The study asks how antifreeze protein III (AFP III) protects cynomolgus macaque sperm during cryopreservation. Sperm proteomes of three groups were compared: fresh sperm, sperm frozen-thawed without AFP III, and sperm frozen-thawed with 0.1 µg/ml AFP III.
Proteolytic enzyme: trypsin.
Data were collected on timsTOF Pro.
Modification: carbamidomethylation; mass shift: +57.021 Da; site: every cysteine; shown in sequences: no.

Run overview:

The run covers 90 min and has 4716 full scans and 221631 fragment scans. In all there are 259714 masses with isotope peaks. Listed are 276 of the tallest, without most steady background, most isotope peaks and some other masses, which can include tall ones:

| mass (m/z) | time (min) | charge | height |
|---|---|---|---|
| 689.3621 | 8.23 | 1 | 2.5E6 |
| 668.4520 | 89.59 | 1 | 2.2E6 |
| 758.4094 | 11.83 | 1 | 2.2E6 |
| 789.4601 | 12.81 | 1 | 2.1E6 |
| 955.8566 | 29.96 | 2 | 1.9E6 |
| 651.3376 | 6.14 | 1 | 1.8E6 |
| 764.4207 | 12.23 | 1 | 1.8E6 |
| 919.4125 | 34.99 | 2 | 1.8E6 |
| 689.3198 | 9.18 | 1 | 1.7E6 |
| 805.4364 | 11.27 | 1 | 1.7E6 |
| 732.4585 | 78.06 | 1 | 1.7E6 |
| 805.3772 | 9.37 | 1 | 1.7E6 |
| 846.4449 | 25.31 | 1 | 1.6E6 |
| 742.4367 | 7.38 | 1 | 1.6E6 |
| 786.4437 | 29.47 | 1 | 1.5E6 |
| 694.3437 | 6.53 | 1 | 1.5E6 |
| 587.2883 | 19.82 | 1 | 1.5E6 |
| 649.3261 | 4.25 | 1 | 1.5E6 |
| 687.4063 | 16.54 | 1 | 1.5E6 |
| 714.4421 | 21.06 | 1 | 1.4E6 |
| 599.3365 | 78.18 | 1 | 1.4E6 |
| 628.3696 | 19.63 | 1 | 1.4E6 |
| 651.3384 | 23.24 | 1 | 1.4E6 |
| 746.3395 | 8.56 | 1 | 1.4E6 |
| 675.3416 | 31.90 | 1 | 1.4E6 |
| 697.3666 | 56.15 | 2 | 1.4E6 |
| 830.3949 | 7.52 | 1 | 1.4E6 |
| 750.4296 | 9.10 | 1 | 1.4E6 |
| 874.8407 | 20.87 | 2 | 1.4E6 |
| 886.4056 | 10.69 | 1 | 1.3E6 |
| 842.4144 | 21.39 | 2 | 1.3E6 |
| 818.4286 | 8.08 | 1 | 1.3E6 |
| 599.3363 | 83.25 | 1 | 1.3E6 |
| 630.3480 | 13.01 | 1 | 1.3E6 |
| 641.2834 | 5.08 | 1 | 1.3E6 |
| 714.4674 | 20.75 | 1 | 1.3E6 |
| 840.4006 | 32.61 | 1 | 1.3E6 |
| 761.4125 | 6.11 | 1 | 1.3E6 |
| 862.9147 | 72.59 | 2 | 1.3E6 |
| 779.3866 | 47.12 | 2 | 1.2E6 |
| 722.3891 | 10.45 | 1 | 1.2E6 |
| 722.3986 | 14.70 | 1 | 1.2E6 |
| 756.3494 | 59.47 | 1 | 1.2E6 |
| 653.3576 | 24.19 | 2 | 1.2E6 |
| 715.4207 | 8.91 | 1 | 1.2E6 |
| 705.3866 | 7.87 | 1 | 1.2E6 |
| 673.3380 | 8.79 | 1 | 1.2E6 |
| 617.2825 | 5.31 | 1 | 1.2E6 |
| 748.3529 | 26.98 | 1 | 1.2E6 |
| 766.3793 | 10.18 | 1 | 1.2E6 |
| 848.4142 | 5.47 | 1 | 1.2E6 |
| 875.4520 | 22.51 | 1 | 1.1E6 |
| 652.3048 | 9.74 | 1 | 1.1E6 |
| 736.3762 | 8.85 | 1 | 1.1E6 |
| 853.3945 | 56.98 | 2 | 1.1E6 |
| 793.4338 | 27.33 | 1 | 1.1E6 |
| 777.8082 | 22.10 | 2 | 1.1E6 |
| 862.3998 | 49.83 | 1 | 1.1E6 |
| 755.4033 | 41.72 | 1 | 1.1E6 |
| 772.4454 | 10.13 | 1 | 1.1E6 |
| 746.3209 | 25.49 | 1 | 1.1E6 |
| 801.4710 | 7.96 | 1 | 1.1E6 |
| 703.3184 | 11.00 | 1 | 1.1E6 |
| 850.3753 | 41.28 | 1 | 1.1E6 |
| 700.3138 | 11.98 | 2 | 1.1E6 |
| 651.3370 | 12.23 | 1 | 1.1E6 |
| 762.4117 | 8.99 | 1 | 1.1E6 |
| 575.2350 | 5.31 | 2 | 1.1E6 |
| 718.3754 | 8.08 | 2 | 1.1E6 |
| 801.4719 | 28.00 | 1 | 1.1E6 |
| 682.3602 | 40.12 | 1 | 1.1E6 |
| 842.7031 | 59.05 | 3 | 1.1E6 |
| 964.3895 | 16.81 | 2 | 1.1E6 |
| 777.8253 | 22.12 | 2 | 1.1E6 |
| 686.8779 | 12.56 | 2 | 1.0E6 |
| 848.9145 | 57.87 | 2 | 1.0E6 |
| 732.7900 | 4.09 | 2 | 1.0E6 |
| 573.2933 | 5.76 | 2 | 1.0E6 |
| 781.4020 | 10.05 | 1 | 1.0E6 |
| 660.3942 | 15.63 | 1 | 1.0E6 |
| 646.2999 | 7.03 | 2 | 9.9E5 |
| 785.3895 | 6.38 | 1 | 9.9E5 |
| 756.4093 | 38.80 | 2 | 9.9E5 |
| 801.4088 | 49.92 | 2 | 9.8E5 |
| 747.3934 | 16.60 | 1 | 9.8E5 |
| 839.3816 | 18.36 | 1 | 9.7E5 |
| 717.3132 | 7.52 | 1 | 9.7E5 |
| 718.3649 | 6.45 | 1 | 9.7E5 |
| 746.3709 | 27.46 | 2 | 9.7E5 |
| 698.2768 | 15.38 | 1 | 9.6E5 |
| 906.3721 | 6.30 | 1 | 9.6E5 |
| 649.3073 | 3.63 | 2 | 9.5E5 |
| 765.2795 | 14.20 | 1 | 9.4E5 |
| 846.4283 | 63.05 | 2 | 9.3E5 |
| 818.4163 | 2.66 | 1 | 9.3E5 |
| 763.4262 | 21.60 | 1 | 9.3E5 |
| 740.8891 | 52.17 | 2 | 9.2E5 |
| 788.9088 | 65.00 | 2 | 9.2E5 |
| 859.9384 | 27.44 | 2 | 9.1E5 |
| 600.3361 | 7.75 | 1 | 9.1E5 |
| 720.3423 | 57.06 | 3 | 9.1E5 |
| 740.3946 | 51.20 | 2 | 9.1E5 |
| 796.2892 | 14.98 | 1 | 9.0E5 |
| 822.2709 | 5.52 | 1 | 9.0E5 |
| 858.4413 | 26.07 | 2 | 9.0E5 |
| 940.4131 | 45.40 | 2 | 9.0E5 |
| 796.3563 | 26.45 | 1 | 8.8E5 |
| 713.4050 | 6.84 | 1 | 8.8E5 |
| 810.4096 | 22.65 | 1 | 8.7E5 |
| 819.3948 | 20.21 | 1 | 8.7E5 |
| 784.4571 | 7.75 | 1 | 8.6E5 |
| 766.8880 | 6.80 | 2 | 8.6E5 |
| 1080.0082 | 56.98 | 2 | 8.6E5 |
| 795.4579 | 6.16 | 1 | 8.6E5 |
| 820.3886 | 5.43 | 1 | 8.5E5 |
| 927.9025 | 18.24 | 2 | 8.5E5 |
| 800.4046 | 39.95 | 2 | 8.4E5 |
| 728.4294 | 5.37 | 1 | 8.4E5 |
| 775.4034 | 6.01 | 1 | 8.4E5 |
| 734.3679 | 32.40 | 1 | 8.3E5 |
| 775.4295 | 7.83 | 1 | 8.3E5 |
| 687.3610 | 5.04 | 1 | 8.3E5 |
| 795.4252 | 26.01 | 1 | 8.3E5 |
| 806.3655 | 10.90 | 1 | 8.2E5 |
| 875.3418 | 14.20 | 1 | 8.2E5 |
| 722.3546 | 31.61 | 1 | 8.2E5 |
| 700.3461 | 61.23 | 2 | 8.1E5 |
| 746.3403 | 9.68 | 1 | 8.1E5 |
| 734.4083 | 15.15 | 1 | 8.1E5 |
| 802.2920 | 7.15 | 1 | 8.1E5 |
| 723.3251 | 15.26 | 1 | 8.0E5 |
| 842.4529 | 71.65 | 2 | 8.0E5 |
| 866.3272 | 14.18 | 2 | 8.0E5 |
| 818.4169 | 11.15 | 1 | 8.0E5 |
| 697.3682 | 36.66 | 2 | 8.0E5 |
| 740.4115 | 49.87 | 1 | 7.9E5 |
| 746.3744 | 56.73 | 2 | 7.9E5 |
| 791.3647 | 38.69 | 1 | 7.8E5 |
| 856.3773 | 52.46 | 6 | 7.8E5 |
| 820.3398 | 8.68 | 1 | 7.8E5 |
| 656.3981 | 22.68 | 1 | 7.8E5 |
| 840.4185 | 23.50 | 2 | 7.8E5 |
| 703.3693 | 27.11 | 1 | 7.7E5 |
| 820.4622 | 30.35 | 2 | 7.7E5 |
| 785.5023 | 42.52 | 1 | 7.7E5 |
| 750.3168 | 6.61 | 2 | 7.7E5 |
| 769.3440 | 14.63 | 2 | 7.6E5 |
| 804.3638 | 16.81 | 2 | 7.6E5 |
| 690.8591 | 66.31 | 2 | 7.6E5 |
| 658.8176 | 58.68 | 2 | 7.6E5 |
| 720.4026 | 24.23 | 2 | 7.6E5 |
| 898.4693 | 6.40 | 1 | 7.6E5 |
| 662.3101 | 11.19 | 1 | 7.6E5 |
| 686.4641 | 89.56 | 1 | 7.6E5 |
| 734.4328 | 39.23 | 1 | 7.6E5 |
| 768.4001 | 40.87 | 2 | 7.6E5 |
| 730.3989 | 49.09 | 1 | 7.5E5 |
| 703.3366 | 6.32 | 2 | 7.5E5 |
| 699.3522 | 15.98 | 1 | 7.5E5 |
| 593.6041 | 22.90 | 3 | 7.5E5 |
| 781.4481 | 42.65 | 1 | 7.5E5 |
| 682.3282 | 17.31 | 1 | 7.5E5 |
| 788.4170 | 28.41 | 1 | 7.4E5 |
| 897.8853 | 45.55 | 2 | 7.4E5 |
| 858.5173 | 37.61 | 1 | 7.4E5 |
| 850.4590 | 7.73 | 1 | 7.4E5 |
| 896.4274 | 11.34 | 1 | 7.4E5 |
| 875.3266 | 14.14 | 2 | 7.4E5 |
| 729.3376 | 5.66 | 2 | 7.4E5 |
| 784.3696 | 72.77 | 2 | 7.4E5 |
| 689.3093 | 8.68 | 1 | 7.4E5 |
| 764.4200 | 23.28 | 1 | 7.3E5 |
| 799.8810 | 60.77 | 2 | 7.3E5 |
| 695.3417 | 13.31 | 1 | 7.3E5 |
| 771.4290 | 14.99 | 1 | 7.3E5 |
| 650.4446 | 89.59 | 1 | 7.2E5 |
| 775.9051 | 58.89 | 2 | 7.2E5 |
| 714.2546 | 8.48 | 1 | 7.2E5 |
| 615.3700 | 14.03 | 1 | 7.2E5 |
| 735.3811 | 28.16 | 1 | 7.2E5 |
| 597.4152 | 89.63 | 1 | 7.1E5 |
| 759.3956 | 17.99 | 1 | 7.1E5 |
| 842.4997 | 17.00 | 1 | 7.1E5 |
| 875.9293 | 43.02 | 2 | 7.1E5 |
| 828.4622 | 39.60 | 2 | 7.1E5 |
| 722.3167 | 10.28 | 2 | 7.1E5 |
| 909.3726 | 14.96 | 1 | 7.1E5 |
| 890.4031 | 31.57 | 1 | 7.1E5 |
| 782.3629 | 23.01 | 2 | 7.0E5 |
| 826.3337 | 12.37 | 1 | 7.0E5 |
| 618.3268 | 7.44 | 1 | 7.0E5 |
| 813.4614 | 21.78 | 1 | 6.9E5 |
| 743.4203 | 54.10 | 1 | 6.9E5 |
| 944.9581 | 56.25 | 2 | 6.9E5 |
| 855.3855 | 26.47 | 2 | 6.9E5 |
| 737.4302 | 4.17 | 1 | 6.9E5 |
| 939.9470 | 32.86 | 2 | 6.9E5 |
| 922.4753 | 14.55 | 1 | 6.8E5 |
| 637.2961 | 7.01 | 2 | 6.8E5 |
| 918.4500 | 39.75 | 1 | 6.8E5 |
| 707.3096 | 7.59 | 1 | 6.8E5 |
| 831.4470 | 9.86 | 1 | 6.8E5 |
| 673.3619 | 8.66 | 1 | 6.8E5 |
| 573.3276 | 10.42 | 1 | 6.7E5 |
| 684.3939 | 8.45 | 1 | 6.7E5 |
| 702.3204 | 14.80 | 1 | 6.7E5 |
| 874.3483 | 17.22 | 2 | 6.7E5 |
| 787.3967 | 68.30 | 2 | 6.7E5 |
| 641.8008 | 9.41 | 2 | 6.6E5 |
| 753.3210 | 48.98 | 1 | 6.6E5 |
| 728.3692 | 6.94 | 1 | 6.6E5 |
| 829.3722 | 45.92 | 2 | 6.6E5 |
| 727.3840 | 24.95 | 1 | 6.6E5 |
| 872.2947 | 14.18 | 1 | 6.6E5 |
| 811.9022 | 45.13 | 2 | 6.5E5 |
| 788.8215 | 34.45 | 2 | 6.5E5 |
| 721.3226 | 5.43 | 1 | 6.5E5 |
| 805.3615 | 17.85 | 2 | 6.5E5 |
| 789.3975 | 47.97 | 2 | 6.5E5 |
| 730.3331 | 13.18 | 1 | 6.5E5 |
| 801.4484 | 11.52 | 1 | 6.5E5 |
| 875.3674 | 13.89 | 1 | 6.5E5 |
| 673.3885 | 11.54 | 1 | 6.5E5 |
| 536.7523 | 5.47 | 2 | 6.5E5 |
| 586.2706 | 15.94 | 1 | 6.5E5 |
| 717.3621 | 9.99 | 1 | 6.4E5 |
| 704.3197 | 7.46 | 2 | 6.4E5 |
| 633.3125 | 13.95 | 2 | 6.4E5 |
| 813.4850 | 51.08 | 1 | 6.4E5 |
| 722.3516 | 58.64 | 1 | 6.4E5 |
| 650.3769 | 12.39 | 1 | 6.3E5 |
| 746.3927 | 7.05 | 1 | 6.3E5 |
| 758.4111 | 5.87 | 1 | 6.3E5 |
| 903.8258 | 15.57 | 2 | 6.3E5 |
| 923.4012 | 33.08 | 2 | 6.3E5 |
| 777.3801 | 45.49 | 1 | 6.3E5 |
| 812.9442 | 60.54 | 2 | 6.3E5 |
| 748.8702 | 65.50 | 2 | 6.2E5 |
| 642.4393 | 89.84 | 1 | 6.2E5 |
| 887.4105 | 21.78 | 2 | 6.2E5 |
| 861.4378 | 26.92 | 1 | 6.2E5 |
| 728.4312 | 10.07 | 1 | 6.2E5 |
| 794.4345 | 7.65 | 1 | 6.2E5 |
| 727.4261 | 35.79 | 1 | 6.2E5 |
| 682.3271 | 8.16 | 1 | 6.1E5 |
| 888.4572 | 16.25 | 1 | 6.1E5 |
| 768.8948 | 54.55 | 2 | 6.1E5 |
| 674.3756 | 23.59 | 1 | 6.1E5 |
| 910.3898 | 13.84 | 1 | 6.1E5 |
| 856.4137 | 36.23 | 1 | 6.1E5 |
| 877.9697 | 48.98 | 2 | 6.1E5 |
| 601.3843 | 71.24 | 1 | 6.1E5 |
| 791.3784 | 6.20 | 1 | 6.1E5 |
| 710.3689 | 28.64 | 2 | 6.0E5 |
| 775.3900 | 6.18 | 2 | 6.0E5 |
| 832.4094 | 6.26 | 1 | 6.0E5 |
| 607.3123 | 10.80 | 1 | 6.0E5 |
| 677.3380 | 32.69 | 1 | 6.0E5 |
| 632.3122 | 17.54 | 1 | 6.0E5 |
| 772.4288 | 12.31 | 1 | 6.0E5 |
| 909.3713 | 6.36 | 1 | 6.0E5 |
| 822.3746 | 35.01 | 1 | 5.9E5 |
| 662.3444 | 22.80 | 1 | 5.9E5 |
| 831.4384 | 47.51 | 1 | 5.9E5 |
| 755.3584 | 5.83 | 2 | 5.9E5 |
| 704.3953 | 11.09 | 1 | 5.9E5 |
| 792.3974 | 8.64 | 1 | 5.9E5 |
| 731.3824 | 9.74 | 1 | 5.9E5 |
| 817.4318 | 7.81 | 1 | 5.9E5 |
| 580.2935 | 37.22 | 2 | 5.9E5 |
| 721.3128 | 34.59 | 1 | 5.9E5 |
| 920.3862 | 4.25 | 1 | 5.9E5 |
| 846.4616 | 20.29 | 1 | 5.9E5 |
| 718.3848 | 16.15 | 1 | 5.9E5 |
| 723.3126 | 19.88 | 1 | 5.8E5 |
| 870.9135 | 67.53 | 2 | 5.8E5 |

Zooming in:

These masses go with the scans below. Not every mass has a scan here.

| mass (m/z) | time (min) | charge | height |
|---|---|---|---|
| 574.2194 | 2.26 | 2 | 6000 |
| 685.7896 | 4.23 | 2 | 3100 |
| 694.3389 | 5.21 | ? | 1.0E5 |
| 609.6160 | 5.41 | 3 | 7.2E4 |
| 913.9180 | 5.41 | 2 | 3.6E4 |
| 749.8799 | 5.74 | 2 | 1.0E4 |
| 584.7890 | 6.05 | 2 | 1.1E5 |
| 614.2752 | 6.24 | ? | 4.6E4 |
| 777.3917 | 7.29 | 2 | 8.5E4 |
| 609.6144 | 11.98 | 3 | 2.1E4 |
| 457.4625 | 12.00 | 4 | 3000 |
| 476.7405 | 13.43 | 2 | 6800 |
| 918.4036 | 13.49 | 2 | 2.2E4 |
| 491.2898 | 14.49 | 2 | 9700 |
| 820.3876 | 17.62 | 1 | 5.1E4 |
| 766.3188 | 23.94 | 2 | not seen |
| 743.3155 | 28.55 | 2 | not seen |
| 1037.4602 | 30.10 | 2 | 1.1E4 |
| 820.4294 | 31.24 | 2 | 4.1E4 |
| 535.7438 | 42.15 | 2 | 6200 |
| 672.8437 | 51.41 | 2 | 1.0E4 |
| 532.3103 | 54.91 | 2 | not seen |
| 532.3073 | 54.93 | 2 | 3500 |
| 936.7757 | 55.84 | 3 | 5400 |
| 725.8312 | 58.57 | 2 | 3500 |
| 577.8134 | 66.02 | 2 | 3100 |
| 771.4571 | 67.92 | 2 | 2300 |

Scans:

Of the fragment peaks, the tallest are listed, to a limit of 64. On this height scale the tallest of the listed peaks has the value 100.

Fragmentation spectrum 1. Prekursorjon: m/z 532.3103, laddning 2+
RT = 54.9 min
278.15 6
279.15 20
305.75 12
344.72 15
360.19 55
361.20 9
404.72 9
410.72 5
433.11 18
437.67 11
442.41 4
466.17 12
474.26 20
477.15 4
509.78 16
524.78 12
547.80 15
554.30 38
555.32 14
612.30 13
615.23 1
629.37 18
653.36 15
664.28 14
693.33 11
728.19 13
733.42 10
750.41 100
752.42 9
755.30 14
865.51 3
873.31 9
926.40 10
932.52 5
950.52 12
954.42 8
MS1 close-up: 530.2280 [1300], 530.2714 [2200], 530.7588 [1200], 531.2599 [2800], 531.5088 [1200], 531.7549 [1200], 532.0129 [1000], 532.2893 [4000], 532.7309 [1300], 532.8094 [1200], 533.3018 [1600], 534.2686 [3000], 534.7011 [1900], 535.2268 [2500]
Top hit: LSLPVYIMK
Assignment confidence: near certain
Fragment matches: 278.15 = y2, 554.30 = y4, 653.36 = y5, 750.41 = y6, 950.52 = y8, 932.52 = y8-H2O, 360.19 = int(PVY)

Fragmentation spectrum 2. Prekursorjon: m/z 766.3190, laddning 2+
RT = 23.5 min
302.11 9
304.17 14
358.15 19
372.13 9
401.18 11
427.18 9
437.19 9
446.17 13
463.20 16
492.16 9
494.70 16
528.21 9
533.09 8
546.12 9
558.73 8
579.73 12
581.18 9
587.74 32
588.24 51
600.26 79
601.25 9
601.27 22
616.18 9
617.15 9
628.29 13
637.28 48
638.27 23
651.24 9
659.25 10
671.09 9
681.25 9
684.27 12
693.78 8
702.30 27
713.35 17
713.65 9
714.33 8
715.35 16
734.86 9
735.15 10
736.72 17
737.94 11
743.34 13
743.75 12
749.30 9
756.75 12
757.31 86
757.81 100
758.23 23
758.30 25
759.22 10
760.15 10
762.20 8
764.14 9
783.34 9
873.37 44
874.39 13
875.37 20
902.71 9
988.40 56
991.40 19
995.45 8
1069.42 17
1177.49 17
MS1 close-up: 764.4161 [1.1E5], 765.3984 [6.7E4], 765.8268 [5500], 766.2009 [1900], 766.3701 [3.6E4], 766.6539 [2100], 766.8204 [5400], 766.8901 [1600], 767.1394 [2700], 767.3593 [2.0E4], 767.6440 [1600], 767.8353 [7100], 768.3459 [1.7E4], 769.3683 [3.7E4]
Top hit: EEVWDCLHCQR
Assignment confidence: near certain
Fragment matches: 463.20 = y3, 600.26 = y4, 713.35 = y5, 873.37 = y6, 437.19 = y6++, 988.40 = y7, 494.70 = y7++, 587.74 = y8++, 637.28 = y9++, 358.15 = b3, 659.25 = b5, 1069.42 = b8, 446.17 = y3-NH3, 757.31 = precursor-H2O++, 757.81 = precursor-NH3++, 302.11 = int(WD), 401.18 = int(VWD)

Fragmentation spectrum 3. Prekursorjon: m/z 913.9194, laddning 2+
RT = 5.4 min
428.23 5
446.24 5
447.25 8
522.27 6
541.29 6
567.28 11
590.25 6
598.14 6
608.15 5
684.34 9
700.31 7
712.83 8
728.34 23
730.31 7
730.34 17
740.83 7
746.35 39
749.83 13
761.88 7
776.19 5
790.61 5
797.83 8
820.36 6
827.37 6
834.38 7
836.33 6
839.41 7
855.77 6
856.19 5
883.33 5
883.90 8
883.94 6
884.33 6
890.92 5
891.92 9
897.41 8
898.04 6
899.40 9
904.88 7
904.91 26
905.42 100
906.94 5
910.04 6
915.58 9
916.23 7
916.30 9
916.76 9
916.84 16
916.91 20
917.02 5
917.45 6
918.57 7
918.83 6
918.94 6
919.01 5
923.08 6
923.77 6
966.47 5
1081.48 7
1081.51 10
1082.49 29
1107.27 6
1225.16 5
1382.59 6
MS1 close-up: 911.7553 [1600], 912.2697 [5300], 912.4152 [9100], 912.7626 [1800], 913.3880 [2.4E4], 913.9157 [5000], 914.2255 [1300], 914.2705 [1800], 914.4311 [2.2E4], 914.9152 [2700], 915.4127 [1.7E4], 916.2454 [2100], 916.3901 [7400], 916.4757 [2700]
Top hit: SIQHTYHVDANDRDR
Assignment confidence: toss-up
Fragment matches: 446.24 = y3, 746.35 = y6, 749.83 = y12++, 567.28 = b5, 730.34 = b6, 966.47 = b8, 1081.51 = b9, 428.23 = y3-H2O, 728.34 = y6-H2O, 740.83 = y12-H2O++, 904.91 = precursor-H2O++, 905.42 = precursor-NH3++

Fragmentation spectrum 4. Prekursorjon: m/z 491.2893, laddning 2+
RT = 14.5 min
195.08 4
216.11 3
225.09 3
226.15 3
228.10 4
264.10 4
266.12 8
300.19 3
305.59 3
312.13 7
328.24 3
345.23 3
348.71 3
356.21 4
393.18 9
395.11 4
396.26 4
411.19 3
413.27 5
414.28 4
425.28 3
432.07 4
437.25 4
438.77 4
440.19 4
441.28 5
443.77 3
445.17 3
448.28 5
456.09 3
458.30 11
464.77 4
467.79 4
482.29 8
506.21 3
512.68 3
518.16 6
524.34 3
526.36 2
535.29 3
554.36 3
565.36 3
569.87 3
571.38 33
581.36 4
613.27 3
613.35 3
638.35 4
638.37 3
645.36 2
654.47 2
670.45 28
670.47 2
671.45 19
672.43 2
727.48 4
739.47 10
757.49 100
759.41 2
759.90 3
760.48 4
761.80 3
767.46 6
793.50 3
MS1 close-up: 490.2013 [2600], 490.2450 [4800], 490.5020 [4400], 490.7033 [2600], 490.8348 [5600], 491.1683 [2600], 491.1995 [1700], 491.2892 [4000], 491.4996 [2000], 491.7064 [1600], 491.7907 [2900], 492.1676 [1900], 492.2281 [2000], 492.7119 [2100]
Top hit: SHSVILLGR
Assignment confidence: near certain
Fragment matches: 345.23 = y3, 458.30 = y4, 571.38 = y5, 670.47 = y6, 757.49 = y7, 312.13 = b3, 411.19 = b4, 441.28 = y4-NH3, 554.36 = y5-NH3, 739.47 = y7-H2O, 438.77 = y8-H2O++, 393.18 = b4-H2O, 482.29 = precursor-H2O++

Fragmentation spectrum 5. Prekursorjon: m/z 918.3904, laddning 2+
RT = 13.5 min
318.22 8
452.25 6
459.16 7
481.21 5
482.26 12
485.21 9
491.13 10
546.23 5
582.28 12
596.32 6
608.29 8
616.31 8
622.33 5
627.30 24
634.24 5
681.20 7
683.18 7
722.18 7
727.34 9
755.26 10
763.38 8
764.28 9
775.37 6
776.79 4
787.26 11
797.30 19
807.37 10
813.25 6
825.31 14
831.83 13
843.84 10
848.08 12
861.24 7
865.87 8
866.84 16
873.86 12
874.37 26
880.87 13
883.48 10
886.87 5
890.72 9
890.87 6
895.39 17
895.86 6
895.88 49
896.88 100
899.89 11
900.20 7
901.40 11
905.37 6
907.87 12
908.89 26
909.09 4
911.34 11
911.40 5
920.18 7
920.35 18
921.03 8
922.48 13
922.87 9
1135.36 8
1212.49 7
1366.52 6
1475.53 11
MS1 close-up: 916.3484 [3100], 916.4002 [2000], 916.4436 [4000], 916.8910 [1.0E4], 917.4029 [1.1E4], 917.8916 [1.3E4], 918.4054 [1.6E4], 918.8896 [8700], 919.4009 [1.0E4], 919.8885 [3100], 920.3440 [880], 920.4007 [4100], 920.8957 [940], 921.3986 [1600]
Top hit: no peptide assigned

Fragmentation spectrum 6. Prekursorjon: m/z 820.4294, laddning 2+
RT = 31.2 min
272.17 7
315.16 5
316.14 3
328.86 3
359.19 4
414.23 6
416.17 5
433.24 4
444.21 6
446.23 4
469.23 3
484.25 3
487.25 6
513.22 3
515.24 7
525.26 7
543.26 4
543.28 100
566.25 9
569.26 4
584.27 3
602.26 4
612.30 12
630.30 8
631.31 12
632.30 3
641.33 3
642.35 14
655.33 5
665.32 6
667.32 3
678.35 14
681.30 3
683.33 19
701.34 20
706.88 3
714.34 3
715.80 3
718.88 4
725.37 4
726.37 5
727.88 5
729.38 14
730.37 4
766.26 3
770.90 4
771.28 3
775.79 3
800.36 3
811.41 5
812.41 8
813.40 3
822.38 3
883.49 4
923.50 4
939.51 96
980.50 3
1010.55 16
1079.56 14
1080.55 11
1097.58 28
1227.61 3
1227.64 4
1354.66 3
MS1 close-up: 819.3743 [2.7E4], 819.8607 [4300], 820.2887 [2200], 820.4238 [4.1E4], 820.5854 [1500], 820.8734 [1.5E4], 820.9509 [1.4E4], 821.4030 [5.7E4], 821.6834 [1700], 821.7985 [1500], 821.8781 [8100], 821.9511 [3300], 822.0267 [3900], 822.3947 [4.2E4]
Top hit: VSVQESAPLSVPSSPR
Assignment confidence: near certain
Fragment matches: 272.17 = y2, 446.23 = y4, 642.35 = y6, 729.38 = y7, 939.51 = y9, 1010.55 = y10, 1354.66 = y13, 770.90 = y15++, 414.23 = b4, 543.28 = b5, 630.30 = b6, 701.34 = b7, 1097.58 = b11, 718.88 = y14-NH3++, 525.26 = b5-H2O, 612.30 = b6-H2O, 683.33 = b7-H2O, 980.50 = b10-H2O, 1079.56 = b11-H2O, 1080.55 = b11-NH3, 811.41 = precursor-H2O++, 315.16 = int(SVQ), 416.17 = int(QESA), 444.21 = int(SVQE)

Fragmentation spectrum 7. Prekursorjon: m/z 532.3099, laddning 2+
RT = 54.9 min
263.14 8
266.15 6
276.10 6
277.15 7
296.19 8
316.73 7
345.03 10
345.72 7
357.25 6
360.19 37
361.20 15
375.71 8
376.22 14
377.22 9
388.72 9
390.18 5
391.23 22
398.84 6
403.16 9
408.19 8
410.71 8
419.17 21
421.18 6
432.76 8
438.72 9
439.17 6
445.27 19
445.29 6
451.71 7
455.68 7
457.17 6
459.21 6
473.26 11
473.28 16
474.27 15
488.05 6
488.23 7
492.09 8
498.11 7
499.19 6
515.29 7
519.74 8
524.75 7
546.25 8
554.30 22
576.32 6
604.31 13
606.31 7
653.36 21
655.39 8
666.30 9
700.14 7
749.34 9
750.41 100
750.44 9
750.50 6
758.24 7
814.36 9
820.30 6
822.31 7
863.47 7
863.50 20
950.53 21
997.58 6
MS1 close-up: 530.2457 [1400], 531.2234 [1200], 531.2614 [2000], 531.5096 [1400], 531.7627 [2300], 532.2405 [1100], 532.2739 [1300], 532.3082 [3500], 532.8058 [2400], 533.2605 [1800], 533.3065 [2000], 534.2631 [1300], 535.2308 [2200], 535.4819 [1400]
The same precursor as scan 1 and at about the same time. The peaks in common include that scan's y4, y5, y6 and y8.
Top hit: LSLPVYIMK
Assignment confidence: near certain
Fragment matches: 391.23 = y3, 554.30 = y4, 653.36 = y5, 750.41 = y6, 375.71 = y6++, 863.50 = y7, 950.53 = y8, 296.19 = b3-H2O, 360.19 = int(PVY), 408.19 = int(YIM), 604.31 = int(PVYIM)

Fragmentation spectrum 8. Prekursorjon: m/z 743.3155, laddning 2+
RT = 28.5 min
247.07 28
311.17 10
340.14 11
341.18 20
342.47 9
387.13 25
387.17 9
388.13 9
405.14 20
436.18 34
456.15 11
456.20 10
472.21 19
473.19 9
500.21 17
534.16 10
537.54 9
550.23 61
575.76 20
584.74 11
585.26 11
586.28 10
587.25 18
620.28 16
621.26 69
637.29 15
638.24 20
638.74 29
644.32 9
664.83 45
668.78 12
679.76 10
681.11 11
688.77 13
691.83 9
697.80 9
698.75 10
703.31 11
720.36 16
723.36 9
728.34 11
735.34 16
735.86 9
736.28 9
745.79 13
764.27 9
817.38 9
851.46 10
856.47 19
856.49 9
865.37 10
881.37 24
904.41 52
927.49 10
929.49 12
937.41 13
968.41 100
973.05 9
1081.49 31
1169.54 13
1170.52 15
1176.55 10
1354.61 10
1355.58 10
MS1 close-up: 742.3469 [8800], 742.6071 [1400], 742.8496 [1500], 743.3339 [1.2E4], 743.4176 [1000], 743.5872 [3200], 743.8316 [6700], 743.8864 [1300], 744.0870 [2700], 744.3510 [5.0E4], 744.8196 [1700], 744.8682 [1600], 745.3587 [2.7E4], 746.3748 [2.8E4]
Top hit: MDASLSM(ox)LANCEK
Assignment confidence: near certain
Fragment matches: 436.18 = y3, 550.23 = y4, 621.26 = y5, 881.37 = y7, 968.41 = y8, 1081.49 = y9, 620.28 = y11++, 1354.61 = y12, 247.07 = b2, 405.14 = b4, 865.37 = b8, 817.38 = y7-CH4SO, 904.41 = y8-CH4SO, 575.76 = y10-H2O++, 668.78 = y12-H2O++, 387.13 = b4-H2O, 500.21 = b5-H2O, 587.25 = b6-H2O

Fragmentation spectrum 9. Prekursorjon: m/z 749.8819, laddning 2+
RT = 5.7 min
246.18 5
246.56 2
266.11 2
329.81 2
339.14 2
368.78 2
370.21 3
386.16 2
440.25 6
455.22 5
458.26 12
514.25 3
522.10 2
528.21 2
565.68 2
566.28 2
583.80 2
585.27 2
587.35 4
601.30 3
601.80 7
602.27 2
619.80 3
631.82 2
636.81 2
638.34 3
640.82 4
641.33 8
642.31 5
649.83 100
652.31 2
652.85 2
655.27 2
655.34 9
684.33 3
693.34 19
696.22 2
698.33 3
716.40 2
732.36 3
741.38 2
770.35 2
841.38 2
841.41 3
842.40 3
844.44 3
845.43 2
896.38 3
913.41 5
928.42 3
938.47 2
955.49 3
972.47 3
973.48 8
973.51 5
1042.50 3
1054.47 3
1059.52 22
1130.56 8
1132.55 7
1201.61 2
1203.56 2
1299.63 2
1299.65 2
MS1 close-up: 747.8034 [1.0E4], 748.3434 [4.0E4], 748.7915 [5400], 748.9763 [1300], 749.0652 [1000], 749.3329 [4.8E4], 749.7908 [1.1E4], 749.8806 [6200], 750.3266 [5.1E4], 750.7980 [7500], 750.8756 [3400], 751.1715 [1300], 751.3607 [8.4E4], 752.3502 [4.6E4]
Top hit: LSPAASQEEKPDVK
Assignment confidence: near certain
Fragment matches: 246.18 = y2, 458.26 = y4, 844.44 = y7, 972.47 = y8, 1059.52 = y9, 1130.56 = y10, 1201.61 = y11, 601.30 = y11++, 649.83 = y12++, 693.34 = y13++, 440.25 = b5, 655.34 = b7, 913.41 = b9, 955.49 = y8-NH3, 1042.50 = y9-NH3, 640.82 = y12-H2O++, 641.33 = y12-NH3++, 684.33 = y13-H2O++, 896.38 = b9-NH3, 741.38 = precursor-NH3++, 455.22 = int(PAASQ)

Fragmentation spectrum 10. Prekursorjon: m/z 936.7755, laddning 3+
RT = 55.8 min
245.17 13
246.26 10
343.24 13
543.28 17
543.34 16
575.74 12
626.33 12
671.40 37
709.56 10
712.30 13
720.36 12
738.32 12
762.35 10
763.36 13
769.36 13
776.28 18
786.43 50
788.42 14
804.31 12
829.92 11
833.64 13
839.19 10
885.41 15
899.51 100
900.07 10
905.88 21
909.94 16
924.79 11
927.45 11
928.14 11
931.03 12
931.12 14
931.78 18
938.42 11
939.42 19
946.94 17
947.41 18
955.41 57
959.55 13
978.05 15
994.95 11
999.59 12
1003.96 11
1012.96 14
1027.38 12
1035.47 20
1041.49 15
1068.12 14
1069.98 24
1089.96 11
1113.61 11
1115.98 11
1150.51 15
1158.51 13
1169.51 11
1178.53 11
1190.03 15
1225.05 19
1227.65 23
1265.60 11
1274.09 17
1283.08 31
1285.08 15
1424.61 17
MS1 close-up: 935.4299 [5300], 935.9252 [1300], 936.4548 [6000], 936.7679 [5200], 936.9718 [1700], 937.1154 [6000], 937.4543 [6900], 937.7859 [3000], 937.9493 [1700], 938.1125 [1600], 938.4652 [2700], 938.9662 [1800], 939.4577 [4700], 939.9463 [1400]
Top hit: KTEGSTGTSSVDWSSADNVLDGASLVPK
Assignment confidence: very likely
Fragment matches: 343.24 = y3, 543.34 = y5, 671.40 = y7, 786.43 = y8, 899.51 = y9, 1227.65 = y12, 829.92 = y16++, 762.35 = b8, 1035.47 = b11, 1150.51 = b12, 905.88 = b18++, 955.41 = b19++, 1283.08 = b26++, 1225.05 = b25-NH3++, 1274.09 = b26-H2O++

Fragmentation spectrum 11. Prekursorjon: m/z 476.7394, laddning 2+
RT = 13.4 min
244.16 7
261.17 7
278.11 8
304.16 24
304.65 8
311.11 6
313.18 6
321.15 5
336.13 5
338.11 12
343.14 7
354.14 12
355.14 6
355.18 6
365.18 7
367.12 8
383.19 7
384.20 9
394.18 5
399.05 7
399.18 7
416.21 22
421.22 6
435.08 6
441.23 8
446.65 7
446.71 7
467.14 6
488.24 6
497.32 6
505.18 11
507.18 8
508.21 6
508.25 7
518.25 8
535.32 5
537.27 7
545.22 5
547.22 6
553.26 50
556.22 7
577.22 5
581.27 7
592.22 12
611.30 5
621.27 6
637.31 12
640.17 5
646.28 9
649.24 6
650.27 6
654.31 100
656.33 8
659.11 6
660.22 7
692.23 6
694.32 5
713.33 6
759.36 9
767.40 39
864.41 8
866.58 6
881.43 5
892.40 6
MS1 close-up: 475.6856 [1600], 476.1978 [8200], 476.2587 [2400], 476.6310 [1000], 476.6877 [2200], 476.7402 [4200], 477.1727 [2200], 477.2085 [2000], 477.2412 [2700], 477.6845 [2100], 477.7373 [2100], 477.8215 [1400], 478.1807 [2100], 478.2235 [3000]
Top hit: ANITHDGPK
Assignment confidence: near certain
Fragment matches: 244.16 = y2, 416.21 = y4, 553.26 = y5, 654.31 = y6, 767.40 = y7, 384.20 = y7++, 881.43 = y8, 441.23 = y8++, 537.27 = b5, 399.18 = y4-NH3, 864.41 = y8-NH3, 383.19 = b4-NH3, 336.13 = int(THD-H2O), 354.14 = int(THD)

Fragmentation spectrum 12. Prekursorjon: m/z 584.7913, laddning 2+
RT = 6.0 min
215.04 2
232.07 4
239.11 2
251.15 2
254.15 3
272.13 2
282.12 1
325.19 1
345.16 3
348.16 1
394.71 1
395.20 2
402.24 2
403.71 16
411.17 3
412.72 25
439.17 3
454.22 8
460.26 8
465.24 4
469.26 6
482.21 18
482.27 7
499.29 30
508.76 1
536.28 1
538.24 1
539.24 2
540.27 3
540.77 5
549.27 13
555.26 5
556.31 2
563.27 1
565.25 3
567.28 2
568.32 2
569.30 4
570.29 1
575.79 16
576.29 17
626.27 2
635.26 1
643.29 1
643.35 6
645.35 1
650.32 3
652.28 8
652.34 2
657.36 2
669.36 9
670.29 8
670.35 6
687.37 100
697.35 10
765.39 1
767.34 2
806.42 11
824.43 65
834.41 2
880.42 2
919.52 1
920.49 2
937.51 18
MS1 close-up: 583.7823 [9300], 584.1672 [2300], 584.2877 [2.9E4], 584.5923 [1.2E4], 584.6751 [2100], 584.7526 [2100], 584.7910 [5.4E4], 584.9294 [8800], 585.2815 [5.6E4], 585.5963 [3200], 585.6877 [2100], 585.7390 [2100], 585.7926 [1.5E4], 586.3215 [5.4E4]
Top hit: ACIHTSPLNR
Assignment confidence: toss-up
Next best: ACIHTSPINR (toss-up)
Fragment matches (best match): 402.24 = y3, 499.29 = y4, 687.37 = y6, 824.43 = y7, 412.72 = y7++, 937.51 = y8, 469.26 = y8++, 549.27 = y9++, 232.07 = b2, 345.16 = b3, 482.21 = b4, 670.29 = b6, 767.34 = b7, 880.42 = b8, 272.13 = y2-NH3, 482.27 = y4-NH3, 568.32 = y5-H2O, 569.30 = y5-NH3, 669.36 = y6-H2O, 670.35 = y6-NH3, 806.42 = y7-H2O, 403.71 = y7-H2O++, 920.49 = y8-NH3, 460.26 = y8-H2O++, 540.27 = y9-H2O++, 565.25 = b5-H2O, 652.28 = b6-H2O, 454.22 = a4, 575.79 = precursor-H2O++, 239.11 = int(HT), 251.15 = int(IH), 411.17 = int(CIH), 576.29 = precursor-H2O++ isotope

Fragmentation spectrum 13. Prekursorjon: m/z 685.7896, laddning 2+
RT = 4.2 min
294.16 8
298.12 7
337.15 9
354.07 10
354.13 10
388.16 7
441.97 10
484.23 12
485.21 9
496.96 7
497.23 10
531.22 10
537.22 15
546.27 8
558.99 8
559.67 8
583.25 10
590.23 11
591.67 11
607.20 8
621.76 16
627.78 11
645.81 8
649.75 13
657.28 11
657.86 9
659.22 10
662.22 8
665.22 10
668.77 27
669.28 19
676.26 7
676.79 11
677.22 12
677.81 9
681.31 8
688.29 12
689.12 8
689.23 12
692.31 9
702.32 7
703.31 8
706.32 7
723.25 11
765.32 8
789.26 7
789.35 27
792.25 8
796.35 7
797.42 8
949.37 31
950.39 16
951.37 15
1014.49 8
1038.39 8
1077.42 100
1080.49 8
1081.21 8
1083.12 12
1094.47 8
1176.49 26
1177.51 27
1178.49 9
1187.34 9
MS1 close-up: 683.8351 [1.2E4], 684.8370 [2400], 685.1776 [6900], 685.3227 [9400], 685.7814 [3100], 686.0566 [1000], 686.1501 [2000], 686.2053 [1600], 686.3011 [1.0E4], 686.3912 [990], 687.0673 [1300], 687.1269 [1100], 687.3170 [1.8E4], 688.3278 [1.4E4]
Top hit: GHVQCSNSYYR
Assignment confidence: near certain
Fragment matches: 702.32 = y5, 789.35 = y6, 949.37 = y7, 1077.42 = y8, 1176.49 = y9, 657.28 = y10++, 294.16 = b3, 669.28 = b6, 484.23 = y3-NH3, 765.32 = b7-H2O, 1178.49 = b10-H2O, 590.23 = b10-NH3++, 676.79 = precursor-H2O++, 388.16 = int(VQC)

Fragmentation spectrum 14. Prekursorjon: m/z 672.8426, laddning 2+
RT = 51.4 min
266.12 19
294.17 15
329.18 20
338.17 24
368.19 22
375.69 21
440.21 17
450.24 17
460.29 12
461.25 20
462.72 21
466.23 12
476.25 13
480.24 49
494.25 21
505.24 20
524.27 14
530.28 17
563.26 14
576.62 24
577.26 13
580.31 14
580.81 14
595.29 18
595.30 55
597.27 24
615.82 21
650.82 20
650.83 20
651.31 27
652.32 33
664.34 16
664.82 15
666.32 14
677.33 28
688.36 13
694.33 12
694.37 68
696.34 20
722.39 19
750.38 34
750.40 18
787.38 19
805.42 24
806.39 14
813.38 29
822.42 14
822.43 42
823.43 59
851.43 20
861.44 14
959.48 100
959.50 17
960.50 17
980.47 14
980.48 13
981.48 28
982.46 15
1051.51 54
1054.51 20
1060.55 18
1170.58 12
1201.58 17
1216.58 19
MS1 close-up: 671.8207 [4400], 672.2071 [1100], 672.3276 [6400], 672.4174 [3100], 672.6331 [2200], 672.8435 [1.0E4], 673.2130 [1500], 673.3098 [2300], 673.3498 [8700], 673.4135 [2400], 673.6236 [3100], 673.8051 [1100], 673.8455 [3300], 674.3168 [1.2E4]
Top hit: GGATVHQVTEAFK
Assignment confidence: near certain
Fragment matches: 294.17 = y2, 494.25 = y4, 595.30 = y5, 694.37 = y6, 822.43 = y7, 959.50 = y8, 480.24 = y8++, 580.31 = y10++, 615.82 = y11++, 651.31 = b7, 750.40 = b8, 375.69 = b8++, 851.43 = b9, 980.48 = b10, 1051.51 = b11, 476.25 = y4-H2O, 677.33 = y6-NH3, 805.42 = y7-NH3, 368.19 = b5-H2O, 505.24 = b6-H2O, 823.43 = a9, 664.34 = precursor-NH3++, 329.18 = int(QVT), 580.81 = y10++ isotope, 960.50 = y8 isotope

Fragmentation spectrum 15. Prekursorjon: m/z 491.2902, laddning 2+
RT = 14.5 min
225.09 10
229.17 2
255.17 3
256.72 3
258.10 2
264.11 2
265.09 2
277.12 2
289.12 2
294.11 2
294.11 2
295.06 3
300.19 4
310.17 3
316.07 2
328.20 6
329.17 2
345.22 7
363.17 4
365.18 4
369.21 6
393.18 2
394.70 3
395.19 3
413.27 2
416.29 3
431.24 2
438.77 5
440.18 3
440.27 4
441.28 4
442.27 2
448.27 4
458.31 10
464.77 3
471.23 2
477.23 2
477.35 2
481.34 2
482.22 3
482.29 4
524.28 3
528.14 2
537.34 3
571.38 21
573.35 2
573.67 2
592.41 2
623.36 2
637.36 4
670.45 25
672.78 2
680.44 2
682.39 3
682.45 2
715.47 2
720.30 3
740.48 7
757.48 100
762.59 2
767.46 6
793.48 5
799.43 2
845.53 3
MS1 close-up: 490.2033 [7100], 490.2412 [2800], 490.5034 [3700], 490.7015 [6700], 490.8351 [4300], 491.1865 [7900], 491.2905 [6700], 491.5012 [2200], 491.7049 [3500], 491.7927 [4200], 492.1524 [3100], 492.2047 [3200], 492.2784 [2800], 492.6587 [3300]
The same precursor as scan 4 and at about the same time. The peaks in common include that scan's y3, y4, y5 and y7.
Top hit: SHSVILLGR
Assignment confidence: near certain
Fragment matches: 345.22 = y3, 458.31 = y4, 571.38 = y5, 670.45 = y6, 757.48 = y7, 225.09 = b2, 524.28 = b5, 637.36 = b6, 328.20 = y3-NH3, 441.28 = y4-NH3, 740.48 = y7-NH3, 438.77 = y8-H2O++, 294.11 = b3-H2O, 393.18 = b4-H2O, 310.17 = b6-H2O++, 482.29 = precursor-H2O++, 300.19 = int(SVI), 413.27 = int(SVIL)

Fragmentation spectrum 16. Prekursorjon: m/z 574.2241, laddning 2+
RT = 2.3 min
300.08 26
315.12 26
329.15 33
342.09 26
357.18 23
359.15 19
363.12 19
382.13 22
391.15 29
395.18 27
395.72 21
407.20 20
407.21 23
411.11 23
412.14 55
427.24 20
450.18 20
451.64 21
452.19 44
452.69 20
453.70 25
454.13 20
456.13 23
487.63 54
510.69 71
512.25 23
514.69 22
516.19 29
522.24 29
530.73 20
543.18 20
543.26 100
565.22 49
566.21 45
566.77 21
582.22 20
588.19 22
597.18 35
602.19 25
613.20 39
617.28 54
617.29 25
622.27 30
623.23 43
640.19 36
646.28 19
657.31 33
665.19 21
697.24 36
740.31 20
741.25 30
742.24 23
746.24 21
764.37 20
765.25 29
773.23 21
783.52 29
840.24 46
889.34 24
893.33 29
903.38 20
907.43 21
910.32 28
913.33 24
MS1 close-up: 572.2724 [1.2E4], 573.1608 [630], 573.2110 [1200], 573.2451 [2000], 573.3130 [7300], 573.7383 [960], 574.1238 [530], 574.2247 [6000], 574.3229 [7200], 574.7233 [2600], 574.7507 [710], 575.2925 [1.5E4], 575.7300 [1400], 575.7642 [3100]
Top hit: EDDMNHCVK
Assignment confidence: near certain
Fragment matches: 543.26 = y4, 657.31 = y5, 329.15 = y5++, 903.38 = y7, 452.19 = y7++, 742.24 = b6, 451.64 = b7++, 342.09 = b3-H2O, 565.22 = precursor-H2O++

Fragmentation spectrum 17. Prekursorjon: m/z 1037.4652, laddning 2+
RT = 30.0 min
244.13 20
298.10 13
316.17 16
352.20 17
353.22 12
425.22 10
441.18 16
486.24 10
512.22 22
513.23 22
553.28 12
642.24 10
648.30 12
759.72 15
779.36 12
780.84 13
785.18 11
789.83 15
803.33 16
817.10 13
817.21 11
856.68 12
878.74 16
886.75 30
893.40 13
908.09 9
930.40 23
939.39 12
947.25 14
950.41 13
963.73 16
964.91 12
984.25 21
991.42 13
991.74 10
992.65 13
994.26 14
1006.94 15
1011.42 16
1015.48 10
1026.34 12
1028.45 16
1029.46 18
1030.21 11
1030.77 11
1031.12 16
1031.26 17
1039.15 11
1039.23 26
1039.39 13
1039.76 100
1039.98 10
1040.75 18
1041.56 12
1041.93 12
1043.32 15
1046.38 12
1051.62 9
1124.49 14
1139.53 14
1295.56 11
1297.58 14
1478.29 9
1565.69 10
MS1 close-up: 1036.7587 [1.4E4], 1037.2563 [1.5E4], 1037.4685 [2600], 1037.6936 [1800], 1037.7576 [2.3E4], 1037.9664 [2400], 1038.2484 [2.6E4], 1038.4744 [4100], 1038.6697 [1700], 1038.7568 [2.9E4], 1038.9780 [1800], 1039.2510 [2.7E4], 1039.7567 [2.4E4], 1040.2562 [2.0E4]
Top hit: TIHCPEEASVGNPEGAFMK
Assignment confidence: near certain
Fragment matches: 425.22 = y3, 553.28 = y5, 779.36 = y7, 893.40 = y8, 930.40 = y17++, 352.20 = b3, 512.22 = b4, 513.23 = b9++, 1124.49 = b10, 1295.56 = b12, 789.83 = b15++, 780.84 = b15-H2O++, 1028.45 = precursor-H2O++

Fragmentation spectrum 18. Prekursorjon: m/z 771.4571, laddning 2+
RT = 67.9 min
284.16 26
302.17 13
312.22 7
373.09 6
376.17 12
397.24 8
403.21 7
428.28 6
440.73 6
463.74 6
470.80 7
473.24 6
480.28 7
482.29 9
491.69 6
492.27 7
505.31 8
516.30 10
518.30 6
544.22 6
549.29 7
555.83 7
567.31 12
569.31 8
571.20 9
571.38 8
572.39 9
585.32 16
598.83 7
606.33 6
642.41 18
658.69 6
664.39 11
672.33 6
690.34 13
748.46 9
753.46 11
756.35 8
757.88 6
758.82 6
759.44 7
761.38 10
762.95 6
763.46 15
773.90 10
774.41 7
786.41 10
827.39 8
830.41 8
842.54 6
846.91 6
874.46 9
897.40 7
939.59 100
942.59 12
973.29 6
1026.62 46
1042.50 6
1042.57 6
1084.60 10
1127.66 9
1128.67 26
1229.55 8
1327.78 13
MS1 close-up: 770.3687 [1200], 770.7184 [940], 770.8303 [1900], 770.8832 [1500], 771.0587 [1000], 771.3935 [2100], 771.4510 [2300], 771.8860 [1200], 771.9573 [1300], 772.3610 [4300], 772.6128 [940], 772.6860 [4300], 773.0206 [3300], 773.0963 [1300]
Top hit: TISLTSPSLALAVIR
Assignment confidence: very likely
Fragment matches: 842.54 = y8, 939.59 = y9, 1026.62 = y10, 1127.66 = y11, 1327.78 = y13, 664.39 = y13++, 302.17 = b3, 516.30 = b5, 555.83 = y11-NH3++, 284.16 = b3-H2O, 397.24 = b4-H2O, 585.32 = b6-H2O, 762.95 = precursor-NH3++, 482.29 = int(PSLAL)

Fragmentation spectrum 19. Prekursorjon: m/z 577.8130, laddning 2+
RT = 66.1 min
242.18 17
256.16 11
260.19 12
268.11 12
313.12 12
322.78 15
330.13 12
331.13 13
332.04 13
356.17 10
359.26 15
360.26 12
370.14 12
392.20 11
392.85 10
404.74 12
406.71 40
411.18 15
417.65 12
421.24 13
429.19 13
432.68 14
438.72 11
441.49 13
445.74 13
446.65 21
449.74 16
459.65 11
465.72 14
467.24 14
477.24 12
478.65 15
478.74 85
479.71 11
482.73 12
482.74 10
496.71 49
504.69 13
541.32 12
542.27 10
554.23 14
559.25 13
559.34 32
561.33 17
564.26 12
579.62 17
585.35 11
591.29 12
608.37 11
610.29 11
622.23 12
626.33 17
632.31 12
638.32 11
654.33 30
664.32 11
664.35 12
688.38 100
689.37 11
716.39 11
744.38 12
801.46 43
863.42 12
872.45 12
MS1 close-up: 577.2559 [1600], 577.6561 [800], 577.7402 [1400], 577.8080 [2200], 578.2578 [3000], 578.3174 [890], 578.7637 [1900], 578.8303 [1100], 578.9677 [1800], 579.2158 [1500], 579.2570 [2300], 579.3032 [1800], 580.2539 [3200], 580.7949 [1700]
Top hit: (pyro)-QLELEEAVLK
Assignment confidence: near certain
Fragment matches: 260.19 = y2, 359.26 = y3, 559.34 = y5, 688.38 = y6, 801.46 = y7, 467.24 = b4, 242.18 = y2-H2O, 541.32 = y5-H2O

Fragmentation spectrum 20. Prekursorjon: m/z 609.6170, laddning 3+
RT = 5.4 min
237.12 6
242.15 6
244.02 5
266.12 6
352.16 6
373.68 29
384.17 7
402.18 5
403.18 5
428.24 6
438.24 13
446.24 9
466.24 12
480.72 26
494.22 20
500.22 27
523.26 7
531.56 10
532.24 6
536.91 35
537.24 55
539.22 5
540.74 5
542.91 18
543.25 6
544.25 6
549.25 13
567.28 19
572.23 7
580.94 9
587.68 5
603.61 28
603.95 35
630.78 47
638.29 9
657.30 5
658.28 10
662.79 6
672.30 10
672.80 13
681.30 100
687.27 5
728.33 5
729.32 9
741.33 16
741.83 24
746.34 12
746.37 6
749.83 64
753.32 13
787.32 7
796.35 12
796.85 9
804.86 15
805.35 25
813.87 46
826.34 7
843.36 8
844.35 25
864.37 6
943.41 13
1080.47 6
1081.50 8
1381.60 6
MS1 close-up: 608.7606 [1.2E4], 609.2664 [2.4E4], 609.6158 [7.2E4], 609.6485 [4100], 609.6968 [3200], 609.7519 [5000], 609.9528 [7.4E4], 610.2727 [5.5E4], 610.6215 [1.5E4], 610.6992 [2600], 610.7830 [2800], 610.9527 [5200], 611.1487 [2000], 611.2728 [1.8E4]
Top hit: SIQHTYHVDANDRDR
Assignment confidence: near certain
Fragment matches: 446.24 = y3, 746.34 = y6, 373.68 = y6++, 480.72 = y8++, 549.25 = y9++, 630.78 = y10++, 681.30 = y11++, 749.83 = y12++, 500.22 = y12+++, 813.87 = y13++, 542.91 = y13+++, 466.24 = b4, 567.28 = b5, 1081.50 = b9, 1381.60 = b12, 428.24 = y3-H2O, 543.25 = y4-H2O, 544.25 = y4-NH3, 657.30 = y5-H2O, 658.28 = y5-NH3, 728.33 = y6-H2O, 729.32 = y6-NH3, 843.36 = y7-H2O, 844.35 = y7-NH3, 943.41 = y8-NH3, 1080.47 = y9-NH3, 540.74 = y9-NH3++, 672.30 = y11-H2O++, 672.80 = y11-NH3++, 741.33 = y12-NH3++, 804.86 = y13-H2O++, 805.35 = y13-NH3++, 532.24 = b9-H2O++, 438.24 = a4, 603.61 = precursor-H2O+++, 603.95 = precursor-NH3+++, 242.15 = int(IQ), 266.12 = int(QH), 352.16 = int(HVD), 384.17 = int(HTY-H2O), 402.18 = int(HTY), 741.83 = y12-NH3++ isotope

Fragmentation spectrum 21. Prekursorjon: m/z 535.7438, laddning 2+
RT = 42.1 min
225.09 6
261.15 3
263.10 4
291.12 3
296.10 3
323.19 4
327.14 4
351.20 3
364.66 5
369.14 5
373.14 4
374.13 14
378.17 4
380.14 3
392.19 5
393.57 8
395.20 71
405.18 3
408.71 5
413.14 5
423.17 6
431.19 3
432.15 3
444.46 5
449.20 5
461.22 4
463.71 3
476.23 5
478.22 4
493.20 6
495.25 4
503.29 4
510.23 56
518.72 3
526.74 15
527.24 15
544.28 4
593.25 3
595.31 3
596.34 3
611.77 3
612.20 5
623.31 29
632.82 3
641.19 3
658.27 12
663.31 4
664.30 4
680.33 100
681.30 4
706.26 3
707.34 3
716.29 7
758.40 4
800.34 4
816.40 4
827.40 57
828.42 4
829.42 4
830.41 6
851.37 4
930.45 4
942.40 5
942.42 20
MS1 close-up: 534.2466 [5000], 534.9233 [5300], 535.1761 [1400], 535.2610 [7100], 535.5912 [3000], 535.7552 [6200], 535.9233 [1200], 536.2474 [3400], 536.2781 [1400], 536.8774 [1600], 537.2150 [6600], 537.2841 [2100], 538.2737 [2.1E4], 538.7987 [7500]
Top hit: QDFGLDGYR
Assignment confidence: near certain
Fragment matches: 395.20 = y3, 510.23 = y4, 623.31 = y5, 680.33 = y6, 827.40 = y7, 942.42 = y8, 378.17 = y3-NH3, 493.20 = y4-NH3, 373.14 = b3-H2O, 374.13 = b3-NH3, 658.27 = b6-H2O, 526.74 = precursor-H2O++, 263.10 = int(DF), 449.20 = int(LDGY), 527.24 = precursor-H2O++ isotope

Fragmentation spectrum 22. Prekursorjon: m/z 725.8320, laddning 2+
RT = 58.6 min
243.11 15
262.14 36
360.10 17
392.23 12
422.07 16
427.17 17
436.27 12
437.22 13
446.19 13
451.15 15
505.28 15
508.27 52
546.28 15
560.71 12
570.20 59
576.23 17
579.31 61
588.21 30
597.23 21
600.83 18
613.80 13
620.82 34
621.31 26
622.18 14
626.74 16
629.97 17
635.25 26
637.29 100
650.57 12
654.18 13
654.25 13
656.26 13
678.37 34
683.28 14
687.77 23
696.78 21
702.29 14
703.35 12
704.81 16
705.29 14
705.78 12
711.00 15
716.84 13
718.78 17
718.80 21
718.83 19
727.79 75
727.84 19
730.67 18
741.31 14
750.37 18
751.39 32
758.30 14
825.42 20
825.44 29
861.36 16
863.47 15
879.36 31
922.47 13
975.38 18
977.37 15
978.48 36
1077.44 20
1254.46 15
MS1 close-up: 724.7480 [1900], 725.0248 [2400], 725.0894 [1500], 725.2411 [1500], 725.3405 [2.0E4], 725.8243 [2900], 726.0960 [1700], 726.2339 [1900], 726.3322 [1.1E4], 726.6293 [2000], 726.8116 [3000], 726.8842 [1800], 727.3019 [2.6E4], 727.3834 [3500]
Top hit: EDDIDLLGEEFR
Assignment confidence: very likely
Fragment matches: 637.29 = y5, 750.37 = y6, 863.47 = y7, 978.48 = y8, 546.28 = y9++, 360.10 = b3, 588.21 = b5, 570.20 = b5-H2O, 683.28 = b6-H2O, 716.84 = precursor-H2O++

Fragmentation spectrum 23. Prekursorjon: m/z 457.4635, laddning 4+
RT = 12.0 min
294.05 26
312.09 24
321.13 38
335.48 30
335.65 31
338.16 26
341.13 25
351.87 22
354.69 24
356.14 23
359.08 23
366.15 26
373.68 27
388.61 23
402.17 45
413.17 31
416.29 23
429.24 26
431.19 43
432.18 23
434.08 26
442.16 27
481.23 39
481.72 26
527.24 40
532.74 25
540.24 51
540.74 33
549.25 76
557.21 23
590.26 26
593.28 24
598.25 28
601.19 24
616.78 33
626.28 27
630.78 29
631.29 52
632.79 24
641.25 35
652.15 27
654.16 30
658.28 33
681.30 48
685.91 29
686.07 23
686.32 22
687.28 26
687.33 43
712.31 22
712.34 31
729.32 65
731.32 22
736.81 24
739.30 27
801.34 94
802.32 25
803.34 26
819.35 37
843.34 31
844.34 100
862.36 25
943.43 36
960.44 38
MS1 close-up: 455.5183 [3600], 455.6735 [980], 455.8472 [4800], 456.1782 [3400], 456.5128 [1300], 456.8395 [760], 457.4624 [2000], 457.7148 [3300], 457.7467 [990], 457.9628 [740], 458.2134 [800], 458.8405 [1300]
Same neutral mass as scan 20, at another charge, but 7 min later. The peaks in common include scan 20's y6++, y9++, y10++ and y11++.
Top hit: SIQHTYHVDANDRDR
Assignment confidence: near certain
Fragment matches: 338.16 = y5++, 373.68 = y6++, 431.19 = y7++, 960.44 = y8, 549.25 = y9++, 630.78 = y10++, 681.30 = y11++, 658.28 = y5-NH3, 729.32 = y6-NH3, 844.34 = y7-NH3, 540.24 = y9-H2O++, 540.74 = y9-NH3++, 712.34 = b6-H2O, 532.74 = b9-NH3++, 402.17 = int(HTY)

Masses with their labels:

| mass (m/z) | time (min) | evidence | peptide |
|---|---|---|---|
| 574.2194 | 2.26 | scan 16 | EDDMNHCVK |
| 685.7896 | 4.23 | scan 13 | GHVQCSNSYYR |
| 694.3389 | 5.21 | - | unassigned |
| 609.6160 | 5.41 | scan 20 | SIQHTYHVDANDRDR |
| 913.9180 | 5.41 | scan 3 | SIQHTYHVDANDRDR (uncertain) |
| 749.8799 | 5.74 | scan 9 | LSPAASQEEKPDVK |
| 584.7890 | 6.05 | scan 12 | ACIHTSPLNR (I or L uncertain) |
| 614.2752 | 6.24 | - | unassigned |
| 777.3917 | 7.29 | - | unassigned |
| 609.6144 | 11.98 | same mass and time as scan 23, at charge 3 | SIQHTYHVDANDRDR |
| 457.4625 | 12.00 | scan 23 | SIQHTYHVDANDRDR |
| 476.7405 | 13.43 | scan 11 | ANITHDGPK |
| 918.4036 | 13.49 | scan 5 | unassigned |
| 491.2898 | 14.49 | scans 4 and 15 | SHSVILLGR |
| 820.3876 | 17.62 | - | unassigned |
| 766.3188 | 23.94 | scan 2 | EEVWDCLHCQR |
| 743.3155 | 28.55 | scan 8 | MDASLSM(ox)LANCEK |
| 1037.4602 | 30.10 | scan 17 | TIHCPEEASVGNPEGAFMK |
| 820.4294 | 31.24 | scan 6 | VSVQESAPLSVPSSPR |
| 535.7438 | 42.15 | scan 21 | QDFGLDGYR |
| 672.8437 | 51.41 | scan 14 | GGATVHQVTEAFK |
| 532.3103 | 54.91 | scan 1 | LSLPVYIMK |
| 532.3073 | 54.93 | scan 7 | LSLPVYIMK |
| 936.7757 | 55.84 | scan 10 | KTEGSTGTSSVDWSSADNVLDGASLVPK |
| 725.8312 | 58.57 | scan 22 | EDDIDLLGEEFR |
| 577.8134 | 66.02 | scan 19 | (pyro)-QLELEEAVLK |
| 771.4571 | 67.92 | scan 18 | TISLTSPSLALAVIR |